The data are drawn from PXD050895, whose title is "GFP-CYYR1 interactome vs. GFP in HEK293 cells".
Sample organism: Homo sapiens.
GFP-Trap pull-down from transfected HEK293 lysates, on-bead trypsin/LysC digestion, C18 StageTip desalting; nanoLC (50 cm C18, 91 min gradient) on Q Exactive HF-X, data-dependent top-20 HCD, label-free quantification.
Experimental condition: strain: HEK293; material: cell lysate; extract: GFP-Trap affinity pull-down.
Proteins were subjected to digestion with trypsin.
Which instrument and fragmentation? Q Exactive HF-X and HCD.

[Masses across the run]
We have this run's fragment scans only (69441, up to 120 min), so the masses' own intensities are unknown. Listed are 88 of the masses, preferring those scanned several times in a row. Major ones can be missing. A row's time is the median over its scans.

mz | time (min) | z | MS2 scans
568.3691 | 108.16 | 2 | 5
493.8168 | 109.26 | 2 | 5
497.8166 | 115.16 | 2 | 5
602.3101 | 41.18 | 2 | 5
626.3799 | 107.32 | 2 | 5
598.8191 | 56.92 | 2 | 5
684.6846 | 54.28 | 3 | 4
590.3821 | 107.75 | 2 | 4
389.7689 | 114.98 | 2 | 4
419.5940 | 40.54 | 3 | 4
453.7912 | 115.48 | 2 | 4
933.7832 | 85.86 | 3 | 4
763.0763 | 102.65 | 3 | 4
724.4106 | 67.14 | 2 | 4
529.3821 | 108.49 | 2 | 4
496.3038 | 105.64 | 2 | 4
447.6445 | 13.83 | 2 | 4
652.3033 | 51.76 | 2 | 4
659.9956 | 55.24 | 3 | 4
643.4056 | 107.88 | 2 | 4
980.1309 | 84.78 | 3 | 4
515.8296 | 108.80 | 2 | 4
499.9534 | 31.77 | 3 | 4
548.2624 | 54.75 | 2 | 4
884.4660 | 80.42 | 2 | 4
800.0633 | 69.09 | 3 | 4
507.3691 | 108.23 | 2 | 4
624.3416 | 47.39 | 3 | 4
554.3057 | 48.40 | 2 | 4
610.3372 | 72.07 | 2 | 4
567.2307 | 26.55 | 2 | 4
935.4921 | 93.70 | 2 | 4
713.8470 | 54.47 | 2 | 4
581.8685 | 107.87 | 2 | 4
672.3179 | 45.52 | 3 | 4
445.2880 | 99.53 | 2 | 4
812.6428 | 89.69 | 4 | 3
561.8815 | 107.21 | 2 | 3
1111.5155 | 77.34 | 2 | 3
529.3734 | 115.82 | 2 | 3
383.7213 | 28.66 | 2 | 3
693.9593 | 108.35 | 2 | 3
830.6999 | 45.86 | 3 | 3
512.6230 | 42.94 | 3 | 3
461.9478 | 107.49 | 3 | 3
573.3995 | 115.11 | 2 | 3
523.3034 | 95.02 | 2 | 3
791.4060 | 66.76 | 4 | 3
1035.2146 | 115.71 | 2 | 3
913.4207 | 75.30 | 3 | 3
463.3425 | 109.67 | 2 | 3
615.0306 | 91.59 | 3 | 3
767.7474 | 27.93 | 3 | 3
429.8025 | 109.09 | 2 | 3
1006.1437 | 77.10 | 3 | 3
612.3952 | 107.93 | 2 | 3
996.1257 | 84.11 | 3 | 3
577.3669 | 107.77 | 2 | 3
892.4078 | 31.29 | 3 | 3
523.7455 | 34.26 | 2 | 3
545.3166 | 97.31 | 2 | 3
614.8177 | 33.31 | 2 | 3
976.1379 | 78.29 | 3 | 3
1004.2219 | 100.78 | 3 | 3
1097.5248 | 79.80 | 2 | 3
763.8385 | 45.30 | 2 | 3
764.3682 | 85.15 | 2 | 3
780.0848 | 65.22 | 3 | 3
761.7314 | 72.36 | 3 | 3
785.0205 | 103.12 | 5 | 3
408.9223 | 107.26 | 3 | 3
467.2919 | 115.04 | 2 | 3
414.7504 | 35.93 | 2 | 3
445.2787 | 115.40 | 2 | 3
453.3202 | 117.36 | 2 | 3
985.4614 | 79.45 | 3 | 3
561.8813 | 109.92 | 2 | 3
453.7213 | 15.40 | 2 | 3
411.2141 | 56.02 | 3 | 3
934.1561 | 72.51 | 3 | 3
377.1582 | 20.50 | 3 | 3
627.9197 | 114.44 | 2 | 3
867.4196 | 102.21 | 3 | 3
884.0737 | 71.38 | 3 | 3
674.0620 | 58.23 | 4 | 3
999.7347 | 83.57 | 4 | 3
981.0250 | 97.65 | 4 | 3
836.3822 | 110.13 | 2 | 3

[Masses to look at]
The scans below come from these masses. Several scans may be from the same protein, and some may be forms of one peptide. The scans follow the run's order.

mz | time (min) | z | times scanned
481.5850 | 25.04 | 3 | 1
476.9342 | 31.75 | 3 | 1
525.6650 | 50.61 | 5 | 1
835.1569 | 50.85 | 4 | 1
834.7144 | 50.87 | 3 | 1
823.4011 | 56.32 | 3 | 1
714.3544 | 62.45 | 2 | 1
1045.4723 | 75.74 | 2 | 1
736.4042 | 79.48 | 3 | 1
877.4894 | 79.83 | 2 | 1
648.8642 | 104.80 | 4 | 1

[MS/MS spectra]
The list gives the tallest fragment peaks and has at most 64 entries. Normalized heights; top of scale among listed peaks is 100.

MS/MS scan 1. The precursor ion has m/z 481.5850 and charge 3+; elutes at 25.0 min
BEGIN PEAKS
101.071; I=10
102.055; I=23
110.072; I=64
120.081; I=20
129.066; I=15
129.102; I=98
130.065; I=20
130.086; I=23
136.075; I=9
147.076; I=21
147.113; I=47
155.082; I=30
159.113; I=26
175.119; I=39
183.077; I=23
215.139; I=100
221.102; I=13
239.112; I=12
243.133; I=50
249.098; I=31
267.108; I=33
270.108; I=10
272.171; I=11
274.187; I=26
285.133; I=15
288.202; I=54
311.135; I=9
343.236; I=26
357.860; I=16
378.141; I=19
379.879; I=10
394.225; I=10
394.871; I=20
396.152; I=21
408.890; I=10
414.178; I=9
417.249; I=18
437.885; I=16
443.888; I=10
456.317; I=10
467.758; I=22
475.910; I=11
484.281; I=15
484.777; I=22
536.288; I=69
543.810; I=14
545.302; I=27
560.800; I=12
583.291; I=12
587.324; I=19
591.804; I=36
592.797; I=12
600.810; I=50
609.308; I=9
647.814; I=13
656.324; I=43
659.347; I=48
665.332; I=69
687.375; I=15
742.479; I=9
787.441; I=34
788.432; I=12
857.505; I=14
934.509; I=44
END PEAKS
Best match: LEEHFKNQELR
Estimated probability: 99%
Assignments: immonium Q 101.071, immonium E 102.055, immonium H 110.072, immonium F 120.081, y1 175.119, a2 215.139, int(EH-CO) 239.112, b2 243.133, int(EH-H2O) 249.098, int(EH) 267.108, int(HF) 285.133, y2 288.202, y8+++ 357.860, int(EEH-H2O) 378.141, y6++ 394.225, int(EEH) 396.152, int(EHF) 414.178, y3 417.249, y10+++ 443.888, y7++ 467.758, precursor-NH3+++ 475.910, y8++ 536.288, y4 545.302, y9-H2O++ 591.804, y9++ 600.810, y10-H2O++ 656.324, y5 659.347, y10++ 665.332, y6 787.441, y7 934.509

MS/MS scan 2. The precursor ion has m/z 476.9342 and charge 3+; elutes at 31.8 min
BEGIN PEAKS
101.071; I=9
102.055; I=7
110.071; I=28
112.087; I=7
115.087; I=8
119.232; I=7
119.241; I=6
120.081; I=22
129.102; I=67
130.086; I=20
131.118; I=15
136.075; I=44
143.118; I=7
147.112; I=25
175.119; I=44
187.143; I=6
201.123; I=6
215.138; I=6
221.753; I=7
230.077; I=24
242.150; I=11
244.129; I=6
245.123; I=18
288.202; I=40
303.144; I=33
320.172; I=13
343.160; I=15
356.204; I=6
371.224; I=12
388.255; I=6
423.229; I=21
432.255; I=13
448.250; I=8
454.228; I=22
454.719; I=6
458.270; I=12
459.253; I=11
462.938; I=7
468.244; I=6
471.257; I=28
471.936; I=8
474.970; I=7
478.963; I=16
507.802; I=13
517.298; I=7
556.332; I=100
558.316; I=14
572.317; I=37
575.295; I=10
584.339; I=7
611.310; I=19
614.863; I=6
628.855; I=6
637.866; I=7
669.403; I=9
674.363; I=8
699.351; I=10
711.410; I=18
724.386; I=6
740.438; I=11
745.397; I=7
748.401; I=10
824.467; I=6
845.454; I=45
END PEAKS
Best match: KDNLIPCKEAGLK
Estimated probability: 99%
Assignments: immonium E 102.055, y1-H2O 129.102, y1-NH3 130.086, y1 147.112, b2 244.129, y4-NH3 371.224, y4 388.255, y8++ 423.229, b4-NH3 454.228, b4 471.257, y5 517.298, b5 584.339, y7 748.401, y8 845.454

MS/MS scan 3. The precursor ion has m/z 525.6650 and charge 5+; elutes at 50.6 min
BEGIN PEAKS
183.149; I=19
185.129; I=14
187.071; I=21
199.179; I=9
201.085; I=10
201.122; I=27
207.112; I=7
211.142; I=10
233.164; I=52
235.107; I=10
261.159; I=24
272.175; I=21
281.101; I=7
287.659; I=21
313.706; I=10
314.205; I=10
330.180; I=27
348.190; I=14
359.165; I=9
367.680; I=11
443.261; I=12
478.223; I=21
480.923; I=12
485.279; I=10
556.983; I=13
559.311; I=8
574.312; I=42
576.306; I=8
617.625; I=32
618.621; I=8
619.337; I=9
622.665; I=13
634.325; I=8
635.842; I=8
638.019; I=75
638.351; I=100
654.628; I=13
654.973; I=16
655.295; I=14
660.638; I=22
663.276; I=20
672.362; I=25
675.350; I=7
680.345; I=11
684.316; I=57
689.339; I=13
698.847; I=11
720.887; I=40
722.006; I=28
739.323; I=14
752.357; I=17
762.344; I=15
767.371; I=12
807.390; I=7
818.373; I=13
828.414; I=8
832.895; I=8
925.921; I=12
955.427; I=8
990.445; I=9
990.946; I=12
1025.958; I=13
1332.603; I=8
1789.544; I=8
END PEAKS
Best match: IFSIIAEGEMHEAIKHEDPCAKR
Estimated probability: 99%
Assignments: a2 233.164, b2 261.159, y5++ 287.659, int(SII) 314.205, b3-H2O 330.180, b3 348.190, b4-H2O 443.261, y8++ 478.223, y5 574.312, y16+++ 617.625, y11++ 634.325, y17+++ 660.638, y18+++ 684.316, y6 689.339, y12++ 698.847, y19+++ 722.006, y13++ 767.371, y7 818.373, y14++ 832.895, y16++ 925.921, y8 955.427, y17++ 990.445, y17++ 13C 990.946, y18++ 1025.958

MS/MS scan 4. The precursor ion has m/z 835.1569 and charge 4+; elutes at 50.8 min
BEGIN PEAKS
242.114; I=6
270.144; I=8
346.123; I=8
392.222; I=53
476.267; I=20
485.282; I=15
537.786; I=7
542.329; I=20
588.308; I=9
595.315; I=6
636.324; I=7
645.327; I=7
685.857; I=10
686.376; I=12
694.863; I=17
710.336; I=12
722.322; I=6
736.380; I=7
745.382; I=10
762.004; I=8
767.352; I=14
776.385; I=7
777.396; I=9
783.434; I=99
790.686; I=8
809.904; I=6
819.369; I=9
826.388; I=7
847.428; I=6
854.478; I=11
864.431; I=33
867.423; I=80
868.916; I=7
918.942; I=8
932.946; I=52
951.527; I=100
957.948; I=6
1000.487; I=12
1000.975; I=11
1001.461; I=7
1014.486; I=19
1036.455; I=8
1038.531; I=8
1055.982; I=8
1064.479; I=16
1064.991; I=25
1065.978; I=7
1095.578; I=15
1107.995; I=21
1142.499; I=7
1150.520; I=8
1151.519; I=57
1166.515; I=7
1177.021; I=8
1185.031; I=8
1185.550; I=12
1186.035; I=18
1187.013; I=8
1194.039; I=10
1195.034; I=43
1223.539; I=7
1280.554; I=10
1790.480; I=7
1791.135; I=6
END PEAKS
Best match: SRPEAVSHPLNTVTEDMYTNGSPAPGSPAQVK
Estimated probability: 98%
Assignments: int(GSP) 242.114, int(TED) 346.123, y8++ 392.222, y10++ 476.267, b10++ 537.786, y5 542.329, b12-H2O++ 636.324, b12++ 645.327, b13-H2O++ 685.857, y7 686.376, b13++ 694.863, b19+++ 710.336, b14-H2O++ 736.380, b14++ 745.382, b21+++ 767.352, y8 783.434, b15++ 809.904, y9 854.478, b8 864.431, b16++ 867.423, b17++ 932.946, y10 951.527, b18++ 1014.486, b19-H2O++ 1055.982, b19++ 1064.991, y12 1095.578, b21++ 1150.520, b22-H2O++ 1185.031, b22-NH3++ 1185.550, b22++ 1194.039

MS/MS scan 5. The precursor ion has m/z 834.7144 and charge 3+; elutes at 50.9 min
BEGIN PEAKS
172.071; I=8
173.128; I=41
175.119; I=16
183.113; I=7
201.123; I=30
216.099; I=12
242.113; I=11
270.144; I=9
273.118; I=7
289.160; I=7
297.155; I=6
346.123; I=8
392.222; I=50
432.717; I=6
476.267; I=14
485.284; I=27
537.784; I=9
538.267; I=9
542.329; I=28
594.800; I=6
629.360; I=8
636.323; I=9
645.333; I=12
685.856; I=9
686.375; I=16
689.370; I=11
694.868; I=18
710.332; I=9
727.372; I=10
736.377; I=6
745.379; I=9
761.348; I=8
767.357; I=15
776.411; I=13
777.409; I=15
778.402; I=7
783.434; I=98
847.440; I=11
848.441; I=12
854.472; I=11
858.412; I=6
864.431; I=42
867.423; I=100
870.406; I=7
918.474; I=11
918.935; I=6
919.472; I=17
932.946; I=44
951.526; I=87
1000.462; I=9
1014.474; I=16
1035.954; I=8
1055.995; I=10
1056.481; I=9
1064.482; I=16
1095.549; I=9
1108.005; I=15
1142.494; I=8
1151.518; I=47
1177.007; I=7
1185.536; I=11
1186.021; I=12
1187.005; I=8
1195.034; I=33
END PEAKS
Compared with scan 4, the neutral mass is about 835.48 Da lighter. The peaks in common include scan 4's b8, b10++, b12++, b13++, b14++, b16++, b17++ and b18++.
Best match: SRPEAVSHPLNTVTEDMYTNGSP
Estimated probability: 85%
Assignments: y3-H2O 242.113, int(TNG) 273.118, int(TED) 346.123, b8++ 432.717, b10++ 537.784, b11++ 594.800, b12-H2O++ 636.323, b12++ 645.333, b13-H2O++ 685.856, b13++ 694.868, b7 727.372, b14-H2O++ 736.377, b14++ 745.379, b16-H2O++ 858.412, b8 864.431, b16++ 867.423, b17++ 932.946, b18++ 1014.474, b19-H2O++ 1055.995, b19-NH3++ 1056.481, b22-NH3++ 1185.536

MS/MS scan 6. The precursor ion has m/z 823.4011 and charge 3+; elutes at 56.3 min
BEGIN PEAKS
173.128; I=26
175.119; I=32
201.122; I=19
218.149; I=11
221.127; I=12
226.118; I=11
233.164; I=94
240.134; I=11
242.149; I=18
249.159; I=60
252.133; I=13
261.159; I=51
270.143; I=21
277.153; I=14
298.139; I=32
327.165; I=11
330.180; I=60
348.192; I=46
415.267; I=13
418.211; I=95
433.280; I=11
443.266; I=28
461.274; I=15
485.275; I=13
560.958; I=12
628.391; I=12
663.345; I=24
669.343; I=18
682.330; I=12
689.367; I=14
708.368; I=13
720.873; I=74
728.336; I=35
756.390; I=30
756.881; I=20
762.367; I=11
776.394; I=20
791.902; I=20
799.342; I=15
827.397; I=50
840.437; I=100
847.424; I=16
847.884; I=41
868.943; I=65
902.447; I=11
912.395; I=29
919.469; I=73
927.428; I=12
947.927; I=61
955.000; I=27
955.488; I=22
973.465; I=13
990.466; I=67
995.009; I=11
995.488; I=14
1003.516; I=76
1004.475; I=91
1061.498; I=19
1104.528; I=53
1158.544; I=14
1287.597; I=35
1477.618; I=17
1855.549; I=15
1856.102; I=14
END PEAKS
Compared with scan 3, this peptide measures about 156.11 Da lighter. Shared peaks include scan 3's b2 and b3. Moved by the same mass, divided by the ion's charge: scan 3's y5 to 418.211 (y4 here), y16++ to 847.884 (y15++ here), y17++ to 912.395 (y16++ here).
Best match: IFSIIAEGEMHEAIKHEDPCAK
Estimated probability: 90%
Assignments: y2-NH3 201.122, y2 218.149, a2 233.164, b2 261.159, b3-H2O 330.180, b3 348.192, y4 418.211, a4 433.280, b4-H2O 443.266, b4 461.274, b14-H2O++ 762.367, y7 799.342, y15++ 847.884, y16++ 912.395, y8 927.428, y17++ 947.927, y18++ 1004.475, y20++ 1104.528
Probably mixed in: VSFQHEVYPAEPATGPAAPSQELEERPLSR (4+), giving y1 175.119, y5 628.391, b6 728.336, b8 990.466, b11 1287.597

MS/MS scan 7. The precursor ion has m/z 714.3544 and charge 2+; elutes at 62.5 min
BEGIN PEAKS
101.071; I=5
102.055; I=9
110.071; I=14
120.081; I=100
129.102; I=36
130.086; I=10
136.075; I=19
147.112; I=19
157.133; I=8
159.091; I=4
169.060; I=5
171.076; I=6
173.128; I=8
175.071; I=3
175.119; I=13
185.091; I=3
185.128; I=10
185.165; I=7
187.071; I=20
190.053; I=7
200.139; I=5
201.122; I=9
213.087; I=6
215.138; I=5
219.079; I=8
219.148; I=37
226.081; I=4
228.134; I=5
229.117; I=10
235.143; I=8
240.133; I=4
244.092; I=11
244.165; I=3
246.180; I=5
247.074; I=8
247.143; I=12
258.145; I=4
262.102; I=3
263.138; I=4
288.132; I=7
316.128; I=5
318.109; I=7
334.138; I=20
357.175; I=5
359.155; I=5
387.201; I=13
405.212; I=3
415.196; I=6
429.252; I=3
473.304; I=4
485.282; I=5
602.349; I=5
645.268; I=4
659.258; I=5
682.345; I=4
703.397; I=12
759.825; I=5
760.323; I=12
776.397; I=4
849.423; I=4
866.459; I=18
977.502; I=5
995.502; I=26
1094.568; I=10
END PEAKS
Best match: EGFVEYTEQVVK
Estimated probability: 99%
Assignments: immonium Q 101.071, a1 102.055, immonium F 120.081, y1-H2O 129.102, y1-NH3 130.086, immonium Y 136.075, y1 147.112, b2-H2O 169.060, b2 187.071, int(QV-CO) 200.139, int(VE-CO) 201.122, int(FV-CO) 219.148, int(QV) 228.134, int(VE) 229.117, y2 246.180, int(FV) 247.143, b3-H2O 316.128, b3 334.138, int(EQV) 357.175, int(TEQ) 359.155, b4-H2O 415.196, y4 473.304, y5 602.349, y6 703.397, y7 866.459, y8 995.502, y9 1094.568

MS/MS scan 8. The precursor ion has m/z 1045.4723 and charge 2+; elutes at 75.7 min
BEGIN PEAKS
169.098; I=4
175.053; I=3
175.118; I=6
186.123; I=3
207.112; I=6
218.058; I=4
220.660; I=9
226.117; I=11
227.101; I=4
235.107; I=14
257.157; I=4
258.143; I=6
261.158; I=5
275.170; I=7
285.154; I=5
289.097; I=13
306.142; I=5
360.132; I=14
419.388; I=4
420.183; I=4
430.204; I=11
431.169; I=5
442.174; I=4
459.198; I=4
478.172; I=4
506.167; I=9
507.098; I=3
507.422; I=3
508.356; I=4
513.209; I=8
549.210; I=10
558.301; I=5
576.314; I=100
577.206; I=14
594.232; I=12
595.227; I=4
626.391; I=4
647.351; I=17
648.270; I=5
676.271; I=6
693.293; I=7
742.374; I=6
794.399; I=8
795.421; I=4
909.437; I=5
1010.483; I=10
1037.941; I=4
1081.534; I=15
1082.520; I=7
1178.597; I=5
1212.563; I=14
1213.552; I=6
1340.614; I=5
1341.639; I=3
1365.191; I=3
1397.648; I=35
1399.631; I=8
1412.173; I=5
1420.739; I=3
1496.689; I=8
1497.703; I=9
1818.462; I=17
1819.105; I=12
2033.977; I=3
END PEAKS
Best match: YAACNAVGQMATDFAPGFQK
Estimated probability: 99%
Assignments: int(AP) 169.098, int(AC) 175.053, a2 207.112, int(CN) 218.058, int(APG) 226.117, b2 235.107, y2-H2O 257.157, y2-NH3 258.143, y2 275.170, int(NAV) 285.154, int(ACN) 289.097, b3 306.142, int(AACN) 360.132, int(PGFQ) 430.204, b5-NH3 506.167, y5 576.314, b6-NH3 577.206, b6 594.232, y6 647.351, b7-NH3 676.271, b7 693.293, y7 794.399, y8 909.437, y9 1010.483, y10 1081.534, y11 1212.563, y12 1340.614, y13 1397.648, y14 1496.689, y14 13C 1497.703

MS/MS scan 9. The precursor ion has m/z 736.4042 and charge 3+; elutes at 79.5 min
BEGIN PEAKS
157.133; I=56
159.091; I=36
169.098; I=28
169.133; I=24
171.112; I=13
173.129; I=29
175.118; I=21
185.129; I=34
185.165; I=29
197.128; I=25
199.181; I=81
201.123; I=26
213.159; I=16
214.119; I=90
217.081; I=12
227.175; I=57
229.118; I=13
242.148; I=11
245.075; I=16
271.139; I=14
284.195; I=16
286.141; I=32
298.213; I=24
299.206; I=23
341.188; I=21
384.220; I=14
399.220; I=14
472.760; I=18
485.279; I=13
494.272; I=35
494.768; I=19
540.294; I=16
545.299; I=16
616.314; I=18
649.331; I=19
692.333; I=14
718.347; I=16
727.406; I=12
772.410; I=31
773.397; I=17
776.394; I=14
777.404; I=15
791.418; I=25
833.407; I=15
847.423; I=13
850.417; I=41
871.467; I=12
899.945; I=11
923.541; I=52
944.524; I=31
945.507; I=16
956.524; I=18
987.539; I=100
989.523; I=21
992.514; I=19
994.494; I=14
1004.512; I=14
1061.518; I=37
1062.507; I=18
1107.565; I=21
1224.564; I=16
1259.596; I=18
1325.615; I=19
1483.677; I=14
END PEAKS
Best match: ILGKEFQQYLPVVM(ox)GPLMK
Estimated probability: 45%
Not ruled out: ILGKEFQQYLPVVMGPLM(ox)K (confidence 45%)
The doubt is over which residue is modified.
Assignments, taking the likeliest candidate: a2 199.181, b2 227.175, b3 284.195, int(LGK) 299.206, b8++ 472.760, y9++ 494.272, b9-H2O++ 545.299, y6 692.333, y7 791.418, y9-CH4SO 923.541, b8 944.524, b17-H2O++ 956.524, y9 987.539, b9 1107.565

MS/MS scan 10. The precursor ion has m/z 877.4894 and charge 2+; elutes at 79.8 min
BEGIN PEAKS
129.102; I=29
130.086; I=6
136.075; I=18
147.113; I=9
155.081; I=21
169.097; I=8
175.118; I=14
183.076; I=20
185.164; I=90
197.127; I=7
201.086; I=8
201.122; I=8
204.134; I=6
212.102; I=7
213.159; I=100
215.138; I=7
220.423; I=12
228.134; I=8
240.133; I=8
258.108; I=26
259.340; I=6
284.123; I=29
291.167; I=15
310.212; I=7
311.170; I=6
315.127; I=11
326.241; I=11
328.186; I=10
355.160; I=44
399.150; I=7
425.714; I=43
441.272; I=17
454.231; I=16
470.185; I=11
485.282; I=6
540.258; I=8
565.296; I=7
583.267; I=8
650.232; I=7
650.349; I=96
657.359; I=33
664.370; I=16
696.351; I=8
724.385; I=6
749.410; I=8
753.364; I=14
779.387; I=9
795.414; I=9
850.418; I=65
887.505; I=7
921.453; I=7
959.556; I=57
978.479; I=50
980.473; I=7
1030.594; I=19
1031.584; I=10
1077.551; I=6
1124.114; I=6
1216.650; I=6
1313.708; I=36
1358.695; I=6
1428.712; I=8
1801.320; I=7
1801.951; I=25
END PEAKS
Best match: LVLDPGEAPLVPVYSGK
Estimated probability: 99%
Assignments: y1-H2O 129.102, y1-NH3 130.086, immonium Y 136.075, y1 147.113, int(PG) 155.081, int(AP) 169.097, int(EA-H2O) 183.076, a2 185.164, int(VP) 197.127, int(EA) 201.086, y2 204.134, b2 213.159, int(GEA) 258.108, int(PGE) 284.123, y3 291.167, int(PLV) 310.212, b3 326.241, int(VLD) 328.186, int(PGEA) 355.160, int(DPGE) 399.150, b4 441.272, y4 454.231, int(PGEAPL) 565.296, y6 650.349, y13++ 657.359, b7 724.385, y7 749.410, b8 795.414, y9 959.556, y10 1030.594, y12 1216.650, y13 1313.708, y14 1428.712

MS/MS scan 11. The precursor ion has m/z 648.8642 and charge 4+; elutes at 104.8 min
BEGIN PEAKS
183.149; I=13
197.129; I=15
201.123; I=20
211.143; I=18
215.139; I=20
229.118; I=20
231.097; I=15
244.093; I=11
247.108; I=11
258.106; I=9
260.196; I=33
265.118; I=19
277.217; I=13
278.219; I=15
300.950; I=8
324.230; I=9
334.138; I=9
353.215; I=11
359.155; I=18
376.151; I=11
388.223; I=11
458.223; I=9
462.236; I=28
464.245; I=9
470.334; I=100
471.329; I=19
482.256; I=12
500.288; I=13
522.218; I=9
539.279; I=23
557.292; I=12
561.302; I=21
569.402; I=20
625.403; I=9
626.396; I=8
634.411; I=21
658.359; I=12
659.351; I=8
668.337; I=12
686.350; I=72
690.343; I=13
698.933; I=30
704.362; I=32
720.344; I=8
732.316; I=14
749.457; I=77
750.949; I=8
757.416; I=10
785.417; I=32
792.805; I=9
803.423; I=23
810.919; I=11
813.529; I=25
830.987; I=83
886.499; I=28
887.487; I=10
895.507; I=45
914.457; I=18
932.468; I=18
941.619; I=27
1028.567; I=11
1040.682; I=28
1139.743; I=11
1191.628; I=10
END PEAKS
Best match: ELKEGFVEYTEQVVKLMVPLLK
Estimated probability: 99%
Assignments: int(PL-CO) 183.149, int(VP) 197.129, int(VE-CO) 201.123, int(PL) 211.143, a2 215.139, int(VE) 229.118, int(TE) 231.097, int(YT-H2O) 247.108, int(EQ) 258.106, y2 260.196, int(YT) 265.118, int(PLL) 324.230, int(EGF) 334.138, b3-H2O 353.215, int(TEQ) 359.155, b8-NH3++ 458.223, int(KEGF) 462.236, y4 470.334, b4-H2O 482.256, int(YTEQ) 522.218, b5-H2O 539.279, b5 557.292, y5 569.402, y11++ 634.411, b6-H2O 686.350, y12++ 698.933, b6 704.362, y13++ 749.457, b7-H2O 785.417, b7 803.423, y7 813.529, y14++ 830.987, y15-H2O++ 886.499, y15++ 895.507, b8-H2O 914.457, b8 932.468, y8 941.619, y9 1040.682, y10 1139.743

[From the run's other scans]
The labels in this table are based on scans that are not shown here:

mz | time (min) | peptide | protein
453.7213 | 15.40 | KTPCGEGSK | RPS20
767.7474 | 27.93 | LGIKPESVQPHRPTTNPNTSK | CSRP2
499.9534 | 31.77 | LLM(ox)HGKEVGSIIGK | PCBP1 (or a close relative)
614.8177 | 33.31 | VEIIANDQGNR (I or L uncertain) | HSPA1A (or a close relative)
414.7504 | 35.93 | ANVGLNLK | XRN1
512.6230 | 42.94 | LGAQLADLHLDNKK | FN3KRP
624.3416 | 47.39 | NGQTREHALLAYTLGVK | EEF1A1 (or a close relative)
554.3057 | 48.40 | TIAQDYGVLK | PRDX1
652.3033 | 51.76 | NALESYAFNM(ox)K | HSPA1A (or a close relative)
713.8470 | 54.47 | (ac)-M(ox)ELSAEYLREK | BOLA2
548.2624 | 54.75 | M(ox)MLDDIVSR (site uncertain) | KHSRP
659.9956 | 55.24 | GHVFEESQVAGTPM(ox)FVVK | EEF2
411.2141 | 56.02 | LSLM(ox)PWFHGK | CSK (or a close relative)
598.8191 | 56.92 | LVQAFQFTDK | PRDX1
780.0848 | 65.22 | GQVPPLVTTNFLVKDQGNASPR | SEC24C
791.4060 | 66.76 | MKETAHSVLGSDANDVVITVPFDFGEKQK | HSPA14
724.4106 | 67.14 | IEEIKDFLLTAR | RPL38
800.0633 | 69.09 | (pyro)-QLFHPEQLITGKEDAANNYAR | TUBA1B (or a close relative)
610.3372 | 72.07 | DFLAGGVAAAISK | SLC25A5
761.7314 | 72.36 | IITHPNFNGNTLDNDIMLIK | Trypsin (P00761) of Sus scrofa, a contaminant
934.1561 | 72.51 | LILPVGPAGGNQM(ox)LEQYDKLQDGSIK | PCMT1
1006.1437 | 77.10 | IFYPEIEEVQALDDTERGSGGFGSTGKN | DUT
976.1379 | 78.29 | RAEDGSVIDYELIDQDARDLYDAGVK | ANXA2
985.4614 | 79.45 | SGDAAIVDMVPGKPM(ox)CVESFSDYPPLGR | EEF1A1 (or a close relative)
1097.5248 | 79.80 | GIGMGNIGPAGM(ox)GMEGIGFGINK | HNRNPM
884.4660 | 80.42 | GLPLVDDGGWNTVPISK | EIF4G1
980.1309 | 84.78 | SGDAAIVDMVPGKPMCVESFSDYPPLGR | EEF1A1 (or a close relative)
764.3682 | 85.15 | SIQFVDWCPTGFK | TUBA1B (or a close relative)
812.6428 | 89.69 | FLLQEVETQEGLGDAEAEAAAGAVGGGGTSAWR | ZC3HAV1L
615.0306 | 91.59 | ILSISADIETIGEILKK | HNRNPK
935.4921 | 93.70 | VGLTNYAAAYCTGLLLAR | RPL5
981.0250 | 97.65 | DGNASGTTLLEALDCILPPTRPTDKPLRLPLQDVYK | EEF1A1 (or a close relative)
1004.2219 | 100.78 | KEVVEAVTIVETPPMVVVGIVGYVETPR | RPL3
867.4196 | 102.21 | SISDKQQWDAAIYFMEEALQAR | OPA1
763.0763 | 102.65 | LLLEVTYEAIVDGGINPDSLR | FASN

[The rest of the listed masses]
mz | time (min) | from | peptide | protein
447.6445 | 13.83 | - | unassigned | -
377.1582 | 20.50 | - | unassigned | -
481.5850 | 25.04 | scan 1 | LEEHFKNQELR | IPO5
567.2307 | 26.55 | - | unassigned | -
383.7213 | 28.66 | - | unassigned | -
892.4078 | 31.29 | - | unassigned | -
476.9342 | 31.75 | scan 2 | KDNLIPCKEAGLK | MPP1
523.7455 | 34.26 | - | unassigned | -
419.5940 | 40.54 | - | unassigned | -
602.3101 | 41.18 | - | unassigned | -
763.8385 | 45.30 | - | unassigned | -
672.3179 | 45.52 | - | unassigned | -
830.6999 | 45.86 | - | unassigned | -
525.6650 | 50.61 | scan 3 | IFSIIAEGEMHEAIKHEDPCAKR | IPO5
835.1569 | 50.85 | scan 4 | SRPEAVSHPLNTVTEDMYTNGSPAPGSPAQVK | MPP1
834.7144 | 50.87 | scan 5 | SRPEAVSHPLNTVTEDMYTNGSP | MPP1
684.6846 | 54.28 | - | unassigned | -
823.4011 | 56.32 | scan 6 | IFSIIAEGEMHEAIKHEDPCAK | IPO5
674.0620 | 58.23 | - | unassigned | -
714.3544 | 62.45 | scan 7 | EGFVEYTEQVVK | IPO5 (or a close relative)
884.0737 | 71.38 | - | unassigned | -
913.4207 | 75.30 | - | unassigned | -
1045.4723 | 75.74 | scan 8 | YAACNAVGQMATDFAPGFQK | IPO5
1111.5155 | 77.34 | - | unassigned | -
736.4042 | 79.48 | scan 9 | ILGKEFQQYLPVVM(ox)GPLMK (site uncertain) | IPO5
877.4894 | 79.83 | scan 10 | LVLDPGEAPLVPVYSGK | NFATC2IP
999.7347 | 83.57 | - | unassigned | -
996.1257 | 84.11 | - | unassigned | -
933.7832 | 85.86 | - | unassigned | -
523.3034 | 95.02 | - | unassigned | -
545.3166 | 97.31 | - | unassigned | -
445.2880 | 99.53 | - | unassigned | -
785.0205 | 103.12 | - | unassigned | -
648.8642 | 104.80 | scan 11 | ELKEGFVEYTEQVVKLMVPLLK | IPO5
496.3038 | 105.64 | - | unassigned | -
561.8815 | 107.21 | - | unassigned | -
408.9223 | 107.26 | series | probably an ethoxylated polymer, one of a series with steps of C2H4O | -
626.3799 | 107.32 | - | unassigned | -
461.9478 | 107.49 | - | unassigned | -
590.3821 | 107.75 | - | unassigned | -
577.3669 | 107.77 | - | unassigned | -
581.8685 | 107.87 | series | probably an ethoxylated polymer, one of a series with steps of C2H4O | -
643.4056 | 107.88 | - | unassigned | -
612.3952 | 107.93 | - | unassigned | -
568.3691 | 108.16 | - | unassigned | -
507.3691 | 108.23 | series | probably an ethoxylated polymer, one of a series with steps of C2H4O | -
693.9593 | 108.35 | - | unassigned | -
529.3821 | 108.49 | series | probably an ethoxylated polymer, one of a series with steps of C2H4O | -
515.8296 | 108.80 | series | probably an ethoxylated polymer, one of a series with steps of C2H4O | -
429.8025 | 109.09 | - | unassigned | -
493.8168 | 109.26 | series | probably an ethoxylated polymer, one of a series with steps of C2H4O | -
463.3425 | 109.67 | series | probably an ethoxylated polymer, one of a series with steps of C2H4O | -
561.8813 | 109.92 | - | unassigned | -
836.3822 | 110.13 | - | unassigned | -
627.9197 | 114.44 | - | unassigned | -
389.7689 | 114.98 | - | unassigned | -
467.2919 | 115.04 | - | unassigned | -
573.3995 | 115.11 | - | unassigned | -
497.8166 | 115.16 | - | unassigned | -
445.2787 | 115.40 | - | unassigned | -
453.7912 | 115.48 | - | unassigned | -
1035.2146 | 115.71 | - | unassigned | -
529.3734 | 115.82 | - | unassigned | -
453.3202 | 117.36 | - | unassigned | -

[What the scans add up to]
- Scans 1, 3, 6, 7, 8, 9 and 11: 7 peptides of Importin-5 (IPO5, O00410). These scans cover residues 417-436, 614-632, 691-712, 801-811 and 1038-1060 of its 1097 residues. 1 of the peptides could also come from a close relative.
- Scans 2, 4 and 5: 3 peptides of 55 kDa erythrocyte membrane protein (MPP1, Q00013). These scans cover residues 31-62 and 173-185 of its 466 residues.